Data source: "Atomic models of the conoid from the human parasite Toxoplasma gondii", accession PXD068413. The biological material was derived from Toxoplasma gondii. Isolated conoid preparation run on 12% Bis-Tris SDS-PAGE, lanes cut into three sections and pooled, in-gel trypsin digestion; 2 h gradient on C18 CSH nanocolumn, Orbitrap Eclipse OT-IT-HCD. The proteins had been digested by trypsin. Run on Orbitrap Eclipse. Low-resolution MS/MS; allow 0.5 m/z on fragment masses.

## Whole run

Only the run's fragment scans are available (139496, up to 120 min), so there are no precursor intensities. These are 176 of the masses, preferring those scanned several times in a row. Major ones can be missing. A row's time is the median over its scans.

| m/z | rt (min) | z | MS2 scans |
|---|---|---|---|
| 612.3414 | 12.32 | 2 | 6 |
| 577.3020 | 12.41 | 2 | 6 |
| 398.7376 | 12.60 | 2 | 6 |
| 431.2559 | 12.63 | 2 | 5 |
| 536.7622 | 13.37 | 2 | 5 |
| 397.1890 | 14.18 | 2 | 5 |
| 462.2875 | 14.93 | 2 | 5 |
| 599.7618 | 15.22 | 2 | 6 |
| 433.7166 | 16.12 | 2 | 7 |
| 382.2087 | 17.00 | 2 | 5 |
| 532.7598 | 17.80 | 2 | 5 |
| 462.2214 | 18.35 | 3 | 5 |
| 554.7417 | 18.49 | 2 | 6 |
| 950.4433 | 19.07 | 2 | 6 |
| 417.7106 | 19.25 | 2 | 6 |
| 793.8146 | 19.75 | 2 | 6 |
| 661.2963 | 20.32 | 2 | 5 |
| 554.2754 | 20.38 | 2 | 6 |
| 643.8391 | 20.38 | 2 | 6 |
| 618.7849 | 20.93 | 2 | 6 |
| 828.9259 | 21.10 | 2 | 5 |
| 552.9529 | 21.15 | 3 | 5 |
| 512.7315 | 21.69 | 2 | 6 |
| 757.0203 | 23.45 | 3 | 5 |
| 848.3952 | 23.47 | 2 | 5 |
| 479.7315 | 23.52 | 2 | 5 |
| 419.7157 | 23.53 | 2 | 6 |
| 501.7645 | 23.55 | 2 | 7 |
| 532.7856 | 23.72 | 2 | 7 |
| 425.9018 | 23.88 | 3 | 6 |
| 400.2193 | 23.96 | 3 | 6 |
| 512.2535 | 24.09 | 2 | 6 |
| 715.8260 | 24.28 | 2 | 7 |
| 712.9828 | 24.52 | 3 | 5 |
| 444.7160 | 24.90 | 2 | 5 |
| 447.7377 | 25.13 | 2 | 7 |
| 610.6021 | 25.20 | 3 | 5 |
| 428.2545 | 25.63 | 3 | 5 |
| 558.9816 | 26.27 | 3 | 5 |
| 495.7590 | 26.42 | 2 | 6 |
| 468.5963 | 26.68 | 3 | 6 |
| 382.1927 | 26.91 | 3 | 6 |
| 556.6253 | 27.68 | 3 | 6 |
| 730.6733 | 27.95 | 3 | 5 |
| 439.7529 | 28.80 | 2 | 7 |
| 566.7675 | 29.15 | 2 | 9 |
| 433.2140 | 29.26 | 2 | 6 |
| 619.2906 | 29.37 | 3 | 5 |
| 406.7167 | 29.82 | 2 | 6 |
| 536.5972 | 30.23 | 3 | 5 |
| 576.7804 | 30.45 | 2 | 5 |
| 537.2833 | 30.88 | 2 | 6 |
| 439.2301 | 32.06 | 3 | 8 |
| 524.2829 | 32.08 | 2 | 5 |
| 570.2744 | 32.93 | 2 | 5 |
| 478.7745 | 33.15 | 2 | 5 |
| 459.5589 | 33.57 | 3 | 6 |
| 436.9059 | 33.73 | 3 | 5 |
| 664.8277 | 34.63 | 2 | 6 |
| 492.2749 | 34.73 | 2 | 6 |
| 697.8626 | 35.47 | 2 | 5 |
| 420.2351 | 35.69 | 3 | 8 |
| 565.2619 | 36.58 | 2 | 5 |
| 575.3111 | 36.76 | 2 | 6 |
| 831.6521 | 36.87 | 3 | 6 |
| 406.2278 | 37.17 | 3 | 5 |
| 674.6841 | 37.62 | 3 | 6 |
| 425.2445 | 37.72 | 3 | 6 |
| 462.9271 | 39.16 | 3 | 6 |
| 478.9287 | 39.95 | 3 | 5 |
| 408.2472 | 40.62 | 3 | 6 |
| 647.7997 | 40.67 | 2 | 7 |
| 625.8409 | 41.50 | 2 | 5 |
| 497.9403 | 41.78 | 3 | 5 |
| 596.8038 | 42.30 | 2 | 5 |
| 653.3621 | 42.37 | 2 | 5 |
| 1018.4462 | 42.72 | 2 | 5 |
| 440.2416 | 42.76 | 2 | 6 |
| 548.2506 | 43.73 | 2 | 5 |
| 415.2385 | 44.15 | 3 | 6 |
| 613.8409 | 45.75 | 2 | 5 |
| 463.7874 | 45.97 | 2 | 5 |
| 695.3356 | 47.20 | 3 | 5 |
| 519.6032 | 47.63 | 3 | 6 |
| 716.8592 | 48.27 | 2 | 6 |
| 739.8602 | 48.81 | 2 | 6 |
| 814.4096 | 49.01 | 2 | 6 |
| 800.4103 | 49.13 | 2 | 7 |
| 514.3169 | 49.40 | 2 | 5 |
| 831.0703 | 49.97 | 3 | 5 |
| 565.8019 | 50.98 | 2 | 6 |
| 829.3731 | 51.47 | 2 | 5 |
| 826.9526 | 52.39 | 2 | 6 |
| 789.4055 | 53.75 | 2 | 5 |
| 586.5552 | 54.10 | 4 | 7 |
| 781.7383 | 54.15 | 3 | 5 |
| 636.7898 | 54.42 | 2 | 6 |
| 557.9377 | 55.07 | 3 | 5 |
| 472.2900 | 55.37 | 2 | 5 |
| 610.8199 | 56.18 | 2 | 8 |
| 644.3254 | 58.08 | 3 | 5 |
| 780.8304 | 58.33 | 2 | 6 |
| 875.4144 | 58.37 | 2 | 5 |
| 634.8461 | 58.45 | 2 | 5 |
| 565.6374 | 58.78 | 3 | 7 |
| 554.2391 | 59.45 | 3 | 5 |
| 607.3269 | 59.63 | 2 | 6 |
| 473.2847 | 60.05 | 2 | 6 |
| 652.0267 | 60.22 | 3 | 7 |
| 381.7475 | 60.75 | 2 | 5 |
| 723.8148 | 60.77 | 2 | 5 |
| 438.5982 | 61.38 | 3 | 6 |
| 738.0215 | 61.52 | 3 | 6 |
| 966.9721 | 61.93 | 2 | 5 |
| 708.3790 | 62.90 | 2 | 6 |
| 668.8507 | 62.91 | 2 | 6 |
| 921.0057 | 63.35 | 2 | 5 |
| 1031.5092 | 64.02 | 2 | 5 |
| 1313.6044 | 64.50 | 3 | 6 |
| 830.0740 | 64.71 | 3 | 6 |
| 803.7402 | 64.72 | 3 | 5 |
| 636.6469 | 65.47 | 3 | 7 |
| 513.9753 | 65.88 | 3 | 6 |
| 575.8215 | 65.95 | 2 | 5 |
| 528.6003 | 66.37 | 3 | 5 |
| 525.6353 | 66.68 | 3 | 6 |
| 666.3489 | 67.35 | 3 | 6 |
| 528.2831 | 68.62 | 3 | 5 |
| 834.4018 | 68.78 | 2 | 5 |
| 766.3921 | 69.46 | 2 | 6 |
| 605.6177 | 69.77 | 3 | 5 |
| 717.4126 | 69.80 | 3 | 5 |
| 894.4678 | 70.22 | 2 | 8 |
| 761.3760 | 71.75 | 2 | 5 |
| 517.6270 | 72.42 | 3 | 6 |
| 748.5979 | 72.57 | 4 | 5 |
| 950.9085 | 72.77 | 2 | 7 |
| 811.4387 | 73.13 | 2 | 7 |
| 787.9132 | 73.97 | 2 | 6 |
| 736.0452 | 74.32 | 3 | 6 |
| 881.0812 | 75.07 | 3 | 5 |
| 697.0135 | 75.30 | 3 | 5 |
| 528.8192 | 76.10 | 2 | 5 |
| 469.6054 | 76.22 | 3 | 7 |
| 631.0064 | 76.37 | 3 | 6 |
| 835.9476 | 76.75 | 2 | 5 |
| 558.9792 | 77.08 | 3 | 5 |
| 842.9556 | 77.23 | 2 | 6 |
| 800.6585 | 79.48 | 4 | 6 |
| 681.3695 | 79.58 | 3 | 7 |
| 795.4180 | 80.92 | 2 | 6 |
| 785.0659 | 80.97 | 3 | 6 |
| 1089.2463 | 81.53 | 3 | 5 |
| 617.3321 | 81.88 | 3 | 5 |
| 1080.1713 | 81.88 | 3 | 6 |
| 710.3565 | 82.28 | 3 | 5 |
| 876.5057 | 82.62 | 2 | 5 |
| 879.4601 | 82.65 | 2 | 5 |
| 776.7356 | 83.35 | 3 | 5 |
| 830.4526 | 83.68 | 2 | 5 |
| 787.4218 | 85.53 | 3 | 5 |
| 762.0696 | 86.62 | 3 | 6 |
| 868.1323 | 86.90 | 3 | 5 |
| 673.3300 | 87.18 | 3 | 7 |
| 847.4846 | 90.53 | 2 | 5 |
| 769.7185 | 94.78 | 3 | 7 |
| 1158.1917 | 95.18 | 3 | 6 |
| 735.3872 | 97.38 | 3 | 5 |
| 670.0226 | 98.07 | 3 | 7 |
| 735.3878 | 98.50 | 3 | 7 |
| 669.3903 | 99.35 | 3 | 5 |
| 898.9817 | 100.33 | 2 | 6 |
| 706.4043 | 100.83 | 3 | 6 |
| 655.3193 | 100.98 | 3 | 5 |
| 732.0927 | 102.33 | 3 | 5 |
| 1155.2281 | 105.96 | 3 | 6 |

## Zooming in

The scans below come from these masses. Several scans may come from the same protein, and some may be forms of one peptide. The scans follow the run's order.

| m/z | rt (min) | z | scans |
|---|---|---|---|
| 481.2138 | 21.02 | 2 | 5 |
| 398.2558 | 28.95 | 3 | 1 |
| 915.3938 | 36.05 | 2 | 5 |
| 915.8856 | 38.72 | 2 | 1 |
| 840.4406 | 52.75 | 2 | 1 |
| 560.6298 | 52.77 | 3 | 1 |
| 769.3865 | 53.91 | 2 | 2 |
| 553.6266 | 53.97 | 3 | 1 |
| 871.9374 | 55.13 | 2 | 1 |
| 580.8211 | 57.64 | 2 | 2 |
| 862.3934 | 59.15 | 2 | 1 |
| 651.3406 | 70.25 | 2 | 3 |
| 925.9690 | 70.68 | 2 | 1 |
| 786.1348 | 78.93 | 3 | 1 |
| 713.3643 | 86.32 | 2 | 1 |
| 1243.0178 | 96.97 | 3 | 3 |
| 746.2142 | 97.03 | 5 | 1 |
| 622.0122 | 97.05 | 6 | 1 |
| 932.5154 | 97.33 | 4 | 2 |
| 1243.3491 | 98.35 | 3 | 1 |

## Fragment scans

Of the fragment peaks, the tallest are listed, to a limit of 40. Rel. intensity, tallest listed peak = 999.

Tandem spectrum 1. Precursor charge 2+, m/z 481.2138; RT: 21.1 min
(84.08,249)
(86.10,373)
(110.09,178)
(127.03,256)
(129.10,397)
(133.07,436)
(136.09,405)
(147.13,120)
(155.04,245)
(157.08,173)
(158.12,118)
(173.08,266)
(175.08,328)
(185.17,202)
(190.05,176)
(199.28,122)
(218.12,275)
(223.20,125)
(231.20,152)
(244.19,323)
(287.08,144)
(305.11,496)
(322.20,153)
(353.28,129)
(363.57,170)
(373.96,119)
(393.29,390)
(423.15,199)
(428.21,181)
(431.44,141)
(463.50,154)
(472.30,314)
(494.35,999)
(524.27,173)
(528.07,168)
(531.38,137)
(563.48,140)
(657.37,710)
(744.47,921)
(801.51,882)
Labelled peaks: 175.08 y1; 322.20 y2; 393.29 y3; 494.35 y4; 657.37 y5; 744.47 y6; 801.51 y7; 218.12 b2; 305.11 b3; 157.08 y1-H2O; 287.08 b3-H2O; 133.07 a1; 190.05 a2; 472.30 parent-H2O 2+; 136.09 imm(Y)
Top candidate: C(cam)GSYTAFR (firm)
From: Ubiquitin-like domain-containing protein (TGME49_278780, S8ESJ2)

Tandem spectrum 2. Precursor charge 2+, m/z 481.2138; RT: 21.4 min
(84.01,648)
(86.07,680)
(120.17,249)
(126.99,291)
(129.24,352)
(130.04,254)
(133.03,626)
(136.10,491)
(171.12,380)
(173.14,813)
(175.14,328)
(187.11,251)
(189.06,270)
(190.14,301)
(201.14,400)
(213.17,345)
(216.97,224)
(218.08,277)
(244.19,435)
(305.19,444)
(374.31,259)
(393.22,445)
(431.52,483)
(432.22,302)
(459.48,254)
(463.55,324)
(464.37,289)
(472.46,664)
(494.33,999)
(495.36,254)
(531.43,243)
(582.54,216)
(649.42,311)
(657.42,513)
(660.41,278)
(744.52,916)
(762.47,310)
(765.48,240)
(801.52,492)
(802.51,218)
The same precursor as scan 1 and at about the same time. Recurring here: scan 1's b2, b3, y1, y3, y4, y5, y6 and y7.
Labelled peaks: 175.14 y1; 393.22 y3; 494.33 y4; 657.42 y5; 744.52 y6; 801.52 y7; 218.08 b2; 305.19 b3; 133.03 a1; 190.14 a2; 472.46 parent-H2O 2+; 120.17 imm(F); 136.10 imm(Y); 495.36 y4 M+1; 802.51 y7 M+1
Top candidate: C(cam)GSYTAFR (firm)
From: Ubiquitin-like domain-containing protein (TGME49_278780, S8ESJ2)

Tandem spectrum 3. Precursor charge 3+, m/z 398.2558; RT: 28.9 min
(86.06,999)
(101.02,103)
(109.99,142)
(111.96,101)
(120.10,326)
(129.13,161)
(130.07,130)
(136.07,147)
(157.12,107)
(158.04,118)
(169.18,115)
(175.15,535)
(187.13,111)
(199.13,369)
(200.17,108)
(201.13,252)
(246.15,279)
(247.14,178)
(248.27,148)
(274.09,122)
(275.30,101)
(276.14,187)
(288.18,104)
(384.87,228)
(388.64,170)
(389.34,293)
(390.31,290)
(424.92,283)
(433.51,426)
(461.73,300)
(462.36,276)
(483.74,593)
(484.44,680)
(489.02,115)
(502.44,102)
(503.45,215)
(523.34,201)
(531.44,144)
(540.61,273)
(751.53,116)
Labelled peaks: 175.15 y1; 274.09 y2; 484.44 y4; 384.87 y6 2+; 433.51 y7 2+; 483.74 y8 2+; 540.61 y9 2+; 157.12 y1-H2O; 158.04 y1-NH3; 199.13 a2; 86.06 imm(L/I)
Top candidate: LITPQRPLVR (firm)
From: DNA-directed RNA polymerase subunit beta (POLR1B, S8F8D7)

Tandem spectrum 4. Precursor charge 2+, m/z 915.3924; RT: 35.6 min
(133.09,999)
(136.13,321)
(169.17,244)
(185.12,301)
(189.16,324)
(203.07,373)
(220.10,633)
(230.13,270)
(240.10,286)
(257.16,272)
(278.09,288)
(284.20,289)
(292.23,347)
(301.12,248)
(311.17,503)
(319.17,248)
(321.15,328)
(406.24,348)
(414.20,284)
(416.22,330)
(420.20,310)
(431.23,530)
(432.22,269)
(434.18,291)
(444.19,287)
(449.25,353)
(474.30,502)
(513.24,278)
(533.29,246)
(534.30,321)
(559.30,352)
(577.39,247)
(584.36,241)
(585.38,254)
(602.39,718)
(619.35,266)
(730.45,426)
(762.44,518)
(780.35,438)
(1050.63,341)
Labelled peaks: 133.09 y1; 220.10 y2; 321.15 y3; 449.25 y4; 577.39 y5; 1050.63 y9; 533.29 b5; 780.35 b7; 284.20 b3-H2O; 444.19 b4-H2O; 602.39 b6-H2O; 434.18 a4; 136.13 imm(Y)
Top candidate: VTTC(cam)ASC(cam)PVNYQQTSN (good)
From: Ubiquitin-like domain-containing protein (TGME49_278780, S8ESJ2)

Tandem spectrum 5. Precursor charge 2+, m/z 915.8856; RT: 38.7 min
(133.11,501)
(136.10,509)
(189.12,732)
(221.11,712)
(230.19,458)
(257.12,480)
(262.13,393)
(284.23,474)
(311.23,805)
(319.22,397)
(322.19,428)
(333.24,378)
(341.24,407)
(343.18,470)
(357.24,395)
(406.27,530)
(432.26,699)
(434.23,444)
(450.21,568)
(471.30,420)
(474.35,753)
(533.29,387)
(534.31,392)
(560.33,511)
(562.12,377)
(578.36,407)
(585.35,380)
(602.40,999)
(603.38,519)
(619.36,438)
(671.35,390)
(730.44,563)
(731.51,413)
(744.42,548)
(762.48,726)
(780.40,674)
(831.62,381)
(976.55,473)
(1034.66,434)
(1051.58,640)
Labelled peaks: 221.11 y2; 322.19 y3; 450.21 y4; 578.36 y5; 1051.58 y9; 533.29 b5; 780.40 b7; 976.55 b9; 284.23 b3-H2O; 136.10 imm(Y)
Top candidate: VTTC(cam)ASC(cam)PVNYQQTSN(deam) (good)
From: Ubiquitin-like domain-containing protein (TGME49_278780, S8ESJ2)

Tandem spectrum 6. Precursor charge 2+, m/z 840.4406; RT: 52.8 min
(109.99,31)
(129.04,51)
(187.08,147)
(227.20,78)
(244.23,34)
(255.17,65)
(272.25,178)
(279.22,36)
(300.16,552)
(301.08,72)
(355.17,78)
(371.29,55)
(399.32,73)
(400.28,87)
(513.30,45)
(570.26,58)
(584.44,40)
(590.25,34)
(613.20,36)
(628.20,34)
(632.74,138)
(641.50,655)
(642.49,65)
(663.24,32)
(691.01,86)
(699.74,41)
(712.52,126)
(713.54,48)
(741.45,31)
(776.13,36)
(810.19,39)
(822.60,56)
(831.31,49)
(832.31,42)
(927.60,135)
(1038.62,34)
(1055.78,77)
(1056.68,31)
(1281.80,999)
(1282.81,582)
Labelled peaks: 400.28 y3; 513.30 y4; 584.44 y5; 641.50 y6; 712.52 y7; 927.60 y9; 1055.78 y10; 1281.80 y12; 691.01 y13 2+; 187.08 b2; 300.16 b3; 399.32 b4; 255.17 y2-NH3; 1038.62 y10-NH3; 632.74 y12-H2O 2+; 371.29 a4; 272.25 y2 or a3; 642.49 y6 M+1; 713.54 y7 M+1; 1056.68 y10 M+1; 1282.81 y12 M+1
Top candidate: DALVPEQSQAGALQPR (firm)
From: STEEP1 domain-containing protein (TGME49_269410, S8EY60)

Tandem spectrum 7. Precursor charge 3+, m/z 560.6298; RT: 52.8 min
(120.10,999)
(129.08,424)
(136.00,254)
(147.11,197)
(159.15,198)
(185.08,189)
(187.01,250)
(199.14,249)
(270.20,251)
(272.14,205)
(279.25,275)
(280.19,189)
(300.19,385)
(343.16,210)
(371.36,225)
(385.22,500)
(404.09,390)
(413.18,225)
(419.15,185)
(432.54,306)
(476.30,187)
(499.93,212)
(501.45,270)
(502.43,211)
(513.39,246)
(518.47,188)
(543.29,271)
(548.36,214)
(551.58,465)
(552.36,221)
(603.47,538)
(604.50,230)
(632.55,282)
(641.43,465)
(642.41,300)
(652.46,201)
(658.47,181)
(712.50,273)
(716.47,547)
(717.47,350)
Same neutral mass as scan 6, at another charge and at about the same time. Shared peaks include scan 6's b2, b3, y4, y6 and y7.
Labelled peaks: 272.14 y2; 513.39 y4; 641.43 y6; 712.50 y7; 187.01 b2; 300.19 b3; 159.15 a2
Top candidate: DALVPEQSQAGALQPR (good)
From: STEEP1 domain-containing protein (TGME49_269410, S8EY60)

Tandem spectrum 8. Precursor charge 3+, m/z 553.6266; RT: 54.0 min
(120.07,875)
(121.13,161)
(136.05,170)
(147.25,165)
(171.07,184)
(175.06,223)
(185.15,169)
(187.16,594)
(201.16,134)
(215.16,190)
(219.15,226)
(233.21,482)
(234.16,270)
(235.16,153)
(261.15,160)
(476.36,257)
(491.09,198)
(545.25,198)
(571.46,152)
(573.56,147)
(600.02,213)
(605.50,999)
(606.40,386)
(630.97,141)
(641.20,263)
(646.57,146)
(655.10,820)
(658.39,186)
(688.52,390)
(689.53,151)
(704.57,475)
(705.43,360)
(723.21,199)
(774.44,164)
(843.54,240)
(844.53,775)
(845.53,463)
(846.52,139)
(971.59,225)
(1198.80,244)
Labelled peaks: 147.25 y1; 606.40 y5; 971.59 y8; 571.46 y10 2+; 1198.80 y11; 600.02 y11 2+; 723.21 y13 2+; 215.16 b2; 688.52 b7; 187.16 a2; 120.07 imm(F); 136.05 imm(Y); 689.53 b7 M+1
Top candidate: TLFVGGISYDTTEKK (good)
From: RNA recognition motif-containing protein (TGME49_205180, A0A125YJ39)

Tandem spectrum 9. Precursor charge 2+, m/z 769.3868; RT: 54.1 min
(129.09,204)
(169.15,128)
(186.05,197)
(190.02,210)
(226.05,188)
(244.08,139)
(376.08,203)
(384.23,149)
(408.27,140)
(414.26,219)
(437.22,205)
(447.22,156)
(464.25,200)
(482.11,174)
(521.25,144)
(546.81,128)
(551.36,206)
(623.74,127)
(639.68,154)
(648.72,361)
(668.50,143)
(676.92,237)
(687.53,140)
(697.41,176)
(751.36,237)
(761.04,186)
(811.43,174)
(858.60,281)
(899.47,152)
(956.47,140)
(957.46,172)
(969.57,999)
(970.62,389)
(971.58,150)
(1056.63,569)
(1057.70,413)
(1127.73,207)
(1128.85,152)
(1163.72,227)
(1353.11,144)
Labelled peaks: 551.36 y5; 437.22 y8 2+; 969.57 y9; 1056.63 y10; 1127.73 y11; 648.72 y13 2+; 676.92 y14 2+; 186.05 b2; 482.11 b6; 129.09 y1-H2O; 447.22 y4-NH3; 169.15 b2-NH3; 226.05 b3-NH3; 811.43 b9-H2O; 899.47 b10-NH3; 464.25 y4 or b6-H2O; 970.62 y9 M+1; 1057.70 y10 M+1; 1128.85 y11 M+1
Top candidate: GQGPAASPYSASFGIK (firm)
From: STEEP1 domain-containing protein (TGME49_269410, S8EY60)

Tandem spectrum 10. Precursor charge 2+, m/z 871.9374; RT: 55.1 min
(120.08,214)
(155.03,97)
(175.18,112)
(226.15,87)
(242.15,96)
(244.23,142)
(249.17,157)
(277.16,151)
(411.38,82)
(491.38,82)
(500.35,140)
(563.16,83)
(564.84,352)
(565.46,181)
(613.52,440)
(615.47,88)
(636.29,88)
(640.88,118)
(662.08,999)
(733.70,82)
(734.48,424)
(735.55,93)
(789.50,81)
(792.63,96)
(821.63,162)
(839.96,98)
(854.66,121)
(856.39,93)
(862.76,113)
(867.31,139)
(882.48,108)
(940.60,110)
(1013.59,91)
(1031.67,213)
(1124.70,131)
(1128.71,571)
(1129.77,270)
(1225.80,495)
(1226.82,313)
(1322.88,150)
Labelled peaks: 244.23 y2; 734.48 y6; 1031.67 y9; 1128.71 y10; 564.84 y10 2+; 1225.80 y11; 613.52 y11 2+; 1322.88 y12; 662.08 y12 2+; 277.16 b2; 615.47 b6; 1013.59 y9-H2O; 789.50 y15-H2O 2+; 500.35 b5-H2O; 249.17 a2; 735.55 y6 M+1; 1129.77 y10 M+1; 1226.82 y11 M+1
Top candidate: FESGPPPPTVPYETPK (good)
From: RNA recognition motif-containing protein (TGME49_205180, A0A125YJ39)

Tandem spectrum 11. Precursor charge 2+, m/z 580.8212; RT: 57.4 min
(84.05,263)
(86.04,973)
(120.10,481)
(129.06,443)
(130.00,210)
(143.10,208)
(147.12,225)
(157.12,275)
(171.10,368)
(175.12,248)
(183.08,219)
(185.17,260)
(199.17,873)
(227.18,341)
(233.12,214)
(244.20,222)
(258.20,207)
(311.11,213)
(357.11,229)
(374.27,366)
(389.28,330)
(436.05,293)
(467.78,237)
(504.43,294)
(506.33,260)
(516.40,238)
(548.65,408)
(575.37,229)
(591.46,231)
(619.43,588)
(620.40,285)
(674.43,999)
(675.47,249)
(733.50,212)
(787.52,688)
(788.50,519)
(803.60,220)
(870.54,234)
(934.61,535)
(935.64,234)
Labelled peaks: 147.12 y1; 389.28 y4; 504.43 y5; 674.43 y7; 787.52 y8; 934.61 y9; 467.78 y9 2+; 227.18 b2; 374.27 b3; 258.20 y3-NH3; 199.17 a2; 516.40 a5; 675.47 y7 M+1; 935.64 y9 M+1
Top candidate: LLM(ox)LGLDNAGK (good)

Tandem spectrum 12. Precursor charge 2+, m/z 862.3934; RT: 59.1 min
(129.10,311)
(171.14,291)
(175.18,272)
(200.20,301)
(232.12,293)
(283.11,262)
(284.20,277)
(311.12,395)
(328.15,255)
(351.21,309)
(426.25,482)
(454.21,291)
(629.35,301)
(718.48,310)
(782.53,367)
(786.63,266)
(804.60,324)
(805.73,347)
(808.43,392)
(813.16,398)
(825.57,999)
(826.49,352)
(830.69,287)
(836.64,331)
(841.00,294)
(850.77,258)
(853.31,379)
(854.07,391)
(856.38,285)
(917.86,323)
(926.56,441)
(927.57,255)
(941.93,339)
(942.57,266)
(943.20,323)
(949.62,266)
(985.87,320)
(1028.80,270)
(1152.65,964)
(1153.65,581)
Labelled peaks: 351.21 y3; 629.35 y5; 825.57 y7; 926.56 y8; 1152.65 y10; 200.20 b2; 328.15 b3; 129.10 y1-H2O; 311.12 b3-NH3; 426.25 b4-NH3; 853.31 parent-H2O 2+; 826.49 y7 M+1; 927.57 y8 M+1; 1153.65 y10 M+1
Top candidate: QAQDEPETPVDYFGK (firm)
From: DNA-directed RNA polymerase subunit beta (POLR1B, S8F8D7)

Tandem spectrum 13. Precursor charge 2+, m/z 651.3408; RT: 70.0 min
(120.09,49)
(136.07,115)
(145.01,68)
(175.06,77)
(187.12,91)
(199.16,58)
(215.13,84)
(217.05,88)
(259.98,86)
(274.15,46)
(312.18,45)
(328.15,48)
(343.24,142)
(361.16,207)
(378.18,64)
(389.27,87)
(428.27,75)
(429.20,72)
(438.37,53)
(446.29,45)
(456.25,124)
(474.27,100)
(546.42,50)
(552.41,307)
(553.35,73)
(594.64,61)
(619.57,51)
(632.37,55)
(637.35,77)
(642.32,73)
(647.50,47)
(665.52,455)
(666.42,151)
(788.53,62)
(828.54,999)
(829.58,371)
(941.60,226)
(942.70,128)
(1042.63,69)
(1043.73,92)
Labelled peaks: 175.06 y1; 389.27 y3; 552.41 y4; 665.52 y5; 828.54 y6; 941.60 y7; 1042.63 y8; 145.01 b2; 259.98 b3; 361.16 b4; 474.27 b5; 637.35 b6; 647.50 y5-H2O; 343.24 b4-H2O; 456.25 b5-H2O; 446.29 a5; 642.32 parent-H2O 2+; 136.07 imm(Y); 553.35 y4 M+1; 666.42 y5 M+1; 829.58 y6 M+1; 942.70 y7 M+1
Top candidate: SGDTLYLYTLR (firm)
From: Ubiquitin-like domain-containing protein (TGME49_278780, S8ESJ2)

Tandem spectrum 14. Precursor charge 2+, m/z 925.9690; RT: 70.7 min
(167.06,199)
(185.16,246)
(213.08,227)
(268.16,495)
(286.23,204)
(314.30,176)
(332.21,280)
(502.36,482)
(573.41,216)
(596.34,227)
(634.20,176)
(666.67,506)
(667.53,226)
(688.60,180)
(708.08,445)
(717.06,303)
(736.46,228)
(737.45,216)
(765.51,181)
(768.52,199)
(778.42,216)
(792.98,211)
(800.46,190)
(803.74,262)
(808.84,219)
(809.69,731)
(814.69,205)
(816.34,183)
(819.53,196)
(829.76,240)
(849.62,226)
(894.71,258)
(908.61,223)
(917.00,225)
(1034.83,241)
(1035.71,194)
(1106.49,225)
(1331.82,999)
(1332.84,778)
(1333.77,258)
Labelled peaks: 502.36 y5; 573.41 y6; 736.46 y7; 849.62 y8; 1331.82 y13; 666.67 y13 2+; 717.06 y14 2+; 708.08 y14-H2O 2+; 314.30 b3-H2O or y3-H2O; 332.21 y3 or b3; 917.00 parent-H2O 2+; 1332.84 y13 M+1
Top candidate: FSPSTPEANALYAAVGQK (firm)
From: STEEP1 domain-containing protein (TGME49_269410, S8EY60)

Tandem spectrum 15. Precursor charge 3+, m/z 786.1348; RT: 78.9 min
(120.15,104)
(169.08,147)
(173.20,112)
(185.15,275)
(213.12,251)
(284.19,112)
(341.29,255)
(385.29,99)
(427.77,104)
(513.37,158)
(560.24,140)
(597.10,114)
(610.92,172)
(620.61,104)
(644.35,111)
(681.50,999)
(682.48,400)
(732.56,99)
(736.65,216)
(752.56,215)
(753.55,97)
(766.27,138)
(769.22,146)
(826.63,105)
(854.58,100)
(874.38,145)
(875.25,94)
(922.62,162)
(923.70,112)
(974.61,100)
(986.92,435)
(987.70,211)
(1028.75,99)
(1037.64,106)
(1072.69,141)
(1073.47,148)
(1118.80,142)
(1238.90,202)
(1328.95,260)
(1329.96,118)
Labelled peaks: 513.37 y5; 681.50 y7; 341.29 y7 2+; 752.56 y8; 922.62 y10; 1118.80 y12; 560.24 y12 2+; 1328.95 y14; 769.22 y16 2+; 874.38 y18 2+; 986.92 y20 2+; 1072.69 y22 2+; 213.12 b2; 284.19 b3; 385.29 b4; 1028.75 b10; 1238.90 b12; 610.92 b12-H2O 2+; 682.48 y7 M+1; 753.55 y8 M+1; 923.70 y10 M+1; 1329.96 y14 M+1
Top candidate: VLATPQPLHAPLPVGLAPAAAPVR (good)
From: Ubiquitin-like domain-containing protein (TGME49_278780, S8ESJ2)

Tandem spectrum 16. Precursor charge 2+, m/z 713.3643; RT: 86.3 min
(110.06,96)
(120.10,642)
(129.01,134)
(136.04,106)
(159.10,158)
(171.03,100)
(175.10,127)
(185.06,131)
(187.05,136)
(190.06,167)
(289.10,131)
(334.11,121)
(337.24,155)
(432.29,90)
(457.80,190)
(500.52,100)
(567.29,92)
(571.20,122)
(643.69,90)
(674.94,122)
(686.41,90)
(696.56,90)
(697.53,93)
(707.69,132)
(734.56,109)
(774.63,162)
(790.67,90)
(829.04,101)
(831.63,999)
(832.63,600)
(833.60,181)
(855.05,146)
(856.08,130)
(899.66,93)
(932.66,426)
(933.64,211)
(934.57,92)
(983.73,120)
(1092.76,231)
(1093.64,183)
Labelled peaks: 175.10 y1; 500.52 y4; 571.20 y5; 734.56 y6; 831.63 y7; 932.66 y8; 1092.76 y9; 187.05 b2; 334.11 b3; 159.10 a2; 567.29 a5; 120.10 imm(F); 136.04 imm(Y); 832.63 y7 M+1; 933.64 y8 M+1; 1093.64 y9 M+1
Top candidate: DAFC(cam)TPYAVLLR (firm)
From: DNA-directed RNA polymerase subunit beta (POLR1B, S8F8D7)

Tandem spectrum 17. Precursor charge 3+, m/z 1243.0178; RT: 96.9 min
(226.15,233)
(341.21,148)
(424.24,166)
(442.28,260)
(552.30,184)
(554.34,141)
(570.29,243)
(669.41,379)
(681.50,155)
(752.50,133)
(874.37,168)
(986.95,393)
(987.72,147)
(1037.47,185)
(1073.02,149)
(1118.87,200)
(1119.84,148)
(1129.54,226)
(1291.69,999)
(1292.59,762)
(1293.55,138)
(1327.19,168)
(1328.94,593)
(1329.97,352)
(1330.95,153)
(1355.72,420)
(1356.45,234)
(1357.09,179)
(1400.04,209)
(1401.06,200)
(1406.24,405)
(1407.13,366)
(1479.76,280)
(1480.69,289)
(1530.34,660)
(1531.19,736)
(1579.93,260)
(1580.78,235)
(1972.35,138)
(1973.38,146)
Compared with scan 15, the neutral mass is about 1370.65 Da heavier. Shared peaks include scan 15's y7, y8, y12, y14, y18 2+ and y22 2+.
Labelled peaks: 681.50 y7; 752.50 y8; 1118.87 y12; 1328.94 y14; 1400.04 y15; 874.37 y18 2+; 1972.35 y20; 1037.47 y21 2+; 1073.02 y22 2+; 1291.69 y26 2+; 1327.19 y27 2+; 1355.72 y28 2+; 1406.24 y29 2+; 1530.34 y31 2+; 341.21 b3; 570.29 b5; 669.41 b6; 552.30 b5-H2O; 424.24 b4-H2O or y4-H2O; 442.28 y4 or b4; 986.95 y20 2+ or y30 3+; 1129.54 y23 2+ or b11-NH3; 1479.76 y30 2+ or b29-H2O 2+; 1119.84 y12 M+1; 1329.97 y14 M+1; 1401.06 y15 M+1; 1973.38 y20 M+1
Top candidate: DPQTQVTFTGAPQVLATPQPLHAPLPVGLAPAAAPVR (firm)
From: Ubiquitin-like domain-containing protein (TGME49_278780, S8ESJ2)

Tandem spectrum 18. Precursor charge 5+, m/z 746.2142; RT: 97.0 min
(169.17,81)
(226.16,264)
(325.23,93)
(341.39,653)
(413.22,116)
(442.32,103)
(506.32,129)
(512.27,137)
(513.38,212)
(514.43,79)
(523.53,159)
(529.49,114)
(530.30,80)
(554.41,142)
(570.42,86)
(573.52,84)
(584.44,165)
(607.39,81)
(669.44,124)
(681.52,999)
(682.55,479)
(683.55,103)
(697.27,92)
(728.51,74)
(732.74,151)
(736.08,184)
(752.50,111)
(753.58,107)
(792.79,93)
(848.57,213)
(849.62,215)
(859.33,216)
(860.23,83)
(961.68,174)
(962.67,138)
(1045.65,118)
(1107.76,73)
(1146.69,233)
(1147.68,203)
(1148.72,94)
Same neutral mass as scan 17, in a different charge state and at about the same time. The peaks in common include that scan's b5, b6, y7 and y8.
Labelled peaks: 513.38 y5; 584.44 y6; 681.52 y7; 752.50 y8; 570.42 b5; 669.44 b6; 1146.69 b11; 736.08 b14 2+; 848.57 y9-NH3; 341.39 b3 or y7 2+; 442.32 b4 or y4; 514.43 y5 M+1; 682.55 y7 M+1; 1147.68 b11 M+1
Top candidate: DPQTQVTFTGAPQVLATPQPLHAPLPVGLAPAAAPVR (good)
From: Ubiquitin-like domain-containing protein (TGME49_278780, S8ESJ2)

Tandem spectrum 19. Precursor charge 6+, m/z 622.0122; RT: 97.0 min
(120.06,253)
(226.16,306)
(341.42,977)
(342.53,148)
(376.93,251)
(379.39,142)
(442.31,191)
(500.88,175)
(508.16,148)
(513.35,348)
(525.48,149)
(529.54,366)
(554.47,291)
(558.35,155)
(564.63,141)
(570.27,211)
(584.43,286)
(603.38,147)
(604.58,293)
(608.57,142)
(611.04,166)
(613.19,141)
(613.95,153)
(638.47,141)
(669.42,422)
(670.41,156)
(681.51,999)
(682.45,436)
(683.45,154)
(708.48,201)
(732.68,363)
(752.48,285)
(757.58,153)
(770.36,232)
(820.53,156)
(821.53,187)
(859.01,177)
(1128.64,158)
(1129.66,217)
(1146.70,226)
The same neutral mass as scan 17, in a different charge state and at about the same time. Recurring here: that scan's b5, b6, y7 and y8.
Labelled peaks: 513.35 y5; 584.43 y6; 681.51 y7; 752.48 y8; 376.93 y8 2+; 570.27 b5; 669.42 b6; 770.36 b7; 1146.70 b11; 1128.64 b11-H2O; 341.42 y7 2+ or b3; 442.31 y4 or b4; 120.06 imm(F); 670.41 b6 M+1; 682.45 y7 M+1
Top candidate: DPQTQVTFTGAPQVLATPQPLHAPLPVGLAPAAAPVR (good)
From: Ubiquitin-like domain-containing protein (TGME49_278780, S8ESJ2)

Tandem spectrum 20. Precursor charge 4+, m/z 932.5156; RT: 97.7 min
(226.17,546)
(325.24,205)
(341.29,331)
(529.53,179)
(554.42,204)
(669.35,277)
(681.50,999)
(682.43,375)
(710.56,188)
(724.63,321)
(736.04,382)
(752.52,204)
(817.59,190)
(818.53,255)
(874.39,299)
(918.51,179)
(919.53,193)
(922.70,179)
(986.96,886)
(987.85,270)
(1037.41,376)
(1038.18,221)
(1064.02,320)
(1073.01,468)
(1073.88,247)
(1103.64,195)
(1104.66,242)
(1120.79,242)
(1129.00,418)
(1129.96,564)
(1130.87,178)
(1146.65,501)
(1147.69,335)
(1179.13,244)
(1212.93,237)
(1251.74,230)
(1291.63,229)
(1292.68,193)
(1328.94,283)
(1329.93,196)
Same neutral mass as scan 18, at another charge. The peaks in common include scan 18's b6, b11, b14 2+, y7 and y8.
Labelled peaks: 681.50 y7; 752.52 y8; 922.70 y10; 1328.94 y14; 874.39 y18 2+; 1037.41 y21 2+; 1073.01 y22 2+; 1129.00 y23 2+; 1179.13 y24 2+; 1291.63 y26 2+; 669.35 b6; 1146.65 b11; 736.04 b14 2+; 341.29 b3 or y7 2+; 986.96 y20 2+ or y30 3+; 682.43 y7 M+1; 1147.69 b11 M+1; 1329.93 y14 M+1
Top candidate: DPQTQVTFTGAPQVLATPQPLHAPLPVGLAPAAAPVR (good)
From: Ubiquitin-like domain-containing protein (TGME49_278780, S8ESJ2)

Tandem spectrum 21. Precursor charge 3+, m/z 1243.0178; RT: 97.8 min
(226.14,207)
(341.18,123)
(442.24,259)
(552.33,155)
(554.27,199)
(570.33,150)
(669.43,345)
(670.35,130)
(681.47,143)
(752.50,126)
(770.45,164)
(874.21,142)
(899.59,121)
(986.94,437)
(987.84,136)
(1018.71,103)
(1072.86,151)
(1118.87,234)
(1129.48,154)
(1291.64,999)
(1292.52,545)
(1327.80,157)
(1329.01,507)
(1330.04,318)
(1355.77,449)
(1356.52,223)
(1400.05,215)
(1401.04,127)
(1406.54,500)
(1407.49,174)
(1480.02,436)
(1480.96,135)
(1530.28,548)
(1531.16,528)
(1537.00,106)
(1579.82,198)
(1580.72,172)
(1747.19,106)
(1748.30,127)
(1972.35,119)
The same precursor as scan 17. Recurring here: that scan's y14, y15, y18 2+, y20, y22 2+, y26 2+, y28 2+ and y31 2+.
Labelled peaks: 681.47 y7; 752.50 y8; 1118.87 y12; 1329.01 y14; 1400.05 y15; 1537.00 y16; 1747.19 y18; 874.21 y18 2+; 1972.35 y20; 1072.86 y22 2+; 1129.48 y23 2+; 1291.64 y26 2+; 1355.77 y28 2+; 1530.28 y31 2+; 1579.82 y32 2+; 341.18 b3; 570.33 b5; 669.43 b6; 770.45 b7; 1018.71 b9; 552.33 b5-H2O; 899.59 b8-H2O; 442.24 b4 or y4; 986.94 y20 2+ or y30 3+; 670.35 b6 M+1; 1330.04 y14 M+1; 1401.04 y15 M+1; 1748.30 y18 M+1
Top candidate: DPQTQVTFTGAPQVLATPQPLHAPLPVGLAPAAAPVR (good)
From: Ubiquitin-like domain-containing protein (TGME49_278780, S8ESJ2)

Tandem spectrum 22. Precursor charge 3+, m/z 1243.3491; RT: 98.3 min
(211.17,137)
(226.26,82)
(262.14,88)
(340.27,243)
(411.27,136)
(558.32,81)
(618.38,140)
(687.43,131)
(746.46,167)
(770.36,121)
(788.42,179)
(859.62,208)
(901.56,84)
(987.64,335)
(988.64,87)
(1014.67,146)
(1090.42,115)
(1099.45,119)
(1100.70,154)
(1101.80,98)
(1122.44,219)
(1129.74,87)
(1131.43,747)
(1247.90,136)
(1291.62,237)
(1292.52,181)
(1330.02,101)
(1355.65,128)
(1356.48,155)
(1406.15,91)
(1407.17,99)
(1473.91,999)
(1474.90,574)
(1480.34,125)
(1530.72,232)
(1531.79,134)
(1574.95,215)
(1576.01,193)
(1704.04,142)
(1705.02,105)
Labelled peaks: none
Top candidate: unknown

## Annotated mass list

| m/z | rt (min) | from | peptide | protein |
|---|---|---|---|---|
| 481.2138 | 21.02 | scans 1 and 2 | C(cam)GSYTAFR | Ubiquitin-like domain-containing protein (S8ESJ2) |
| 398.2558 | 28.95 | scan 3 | LITPQRPLVR | POLR1B |
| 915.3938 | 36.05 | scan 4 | VTTC(cam)ASC(cam)PVNYQQTSN | Ubiquitin-like domain-containing protein (S8ESJ2) |
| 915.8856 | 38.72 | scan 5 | VTTC(cam)ASC(cam)PVNYQQTSN(deam) | Ubiquitin-like domain-containing protein (S8ESJ2) |
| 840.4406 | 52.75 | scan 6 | DALVPEQSQAGALQPR | STEEP1 domain-containing protein (S8EY60) |
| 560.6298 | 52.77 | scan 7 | DALVPEQSQAGALQPR | STEEP1 domain-containing protein (S8EY60) |
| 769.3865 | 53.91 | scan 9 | GQGPAASPYSASFGIK | STEEP1 domain-containing protein (S8EY60) |
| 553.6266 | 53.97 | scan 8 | TLFVGGISYDTTEKK | RNA recognition motif-containing protein (A0A125YJ39) |
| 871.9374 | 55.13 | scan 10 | FESGPPPPTVPYETPK | RNA recognition motif-containing protein (A0A125YJ39) |
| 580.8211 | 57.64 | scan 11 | LLM(ox)LGLDNAGK | - |
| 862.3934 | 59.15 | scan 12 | QAQDEPETPVDYFGK | POLR1B |
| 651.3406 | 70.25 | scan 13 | SGDTLYLYTLR | Ubiquitin-like domain-containing protein (S8ESJ2) |
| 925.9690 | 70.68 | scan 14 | FSPSTPEANALYAAVGQK | STEEP1 domain-containing protein (S8EY60) |
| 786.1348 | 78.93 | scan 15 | VLATPQPLHAPLPVGLAPAAAPVR | Ubiquitin-like domain-containing protein (S8ESJ2) |
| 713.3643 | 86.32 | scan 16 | DAFC(cam)TPYAVLLR | POLR1B |
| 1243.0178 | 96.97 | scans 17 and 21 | DPQTQVTFTGAPQVLATPQPLHAPLPVGLAPAAAPVR | Ubiquitin-like domain-containing protein (S8ESJ2) |
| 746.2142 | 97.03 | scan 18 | DPQTQVTFTGAPQVLATPQPLHAPLPVGLAPAAAPVR | Ubiquitin-like domain-containing protein (S8ESJ2) |
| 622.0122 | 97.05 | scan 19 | DPQTQVTFTGAPQVLATPQPLHAPLPVGLAPAAAPVR | Ubiquitin-like domain-containing protein (S8ESJ2) |
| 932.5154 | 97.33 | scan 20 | DPQTQVTFTGAPQVLATPQPLHAPLPVGLAPAAAPVR | Ubiquitin-like domain-containing protein (S8ESJ2) |
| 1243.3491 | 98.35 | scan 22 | no label | - |

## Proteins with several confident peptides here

- Scans 1, 2, 4, 5, 13, 15, 17, 18, 19, 20 and 21: 5 peptides of Ubiquitin-like domain-containing protein (TGME49_278780, S8ESJ2). These scans cover residues 217-264, 403-410 and 418-433 of its 433 residues.
- Scans 3, 12 and 16: 3 peptides of DNA-directed RNA polymerase subunit beta (POLR1B, S8F8D7). These scans cover residues 248-259, 888-897 and 1178-1192 of its 1388 residues.
- Scans 6, 7, 9 and 14: 3 peptides of STEEP1 domain-containing protein (TGME49_269410, S8EY60). These scans cover residues 28-61 and 200-215 of its 217 residues.
- Scans 8 and 10: 2 peptides of RNA recognition motif-containing protein (TGME49_205180, A0A125YJ39). These scans cover residues 44-59 and 99-113 of its 274 residues.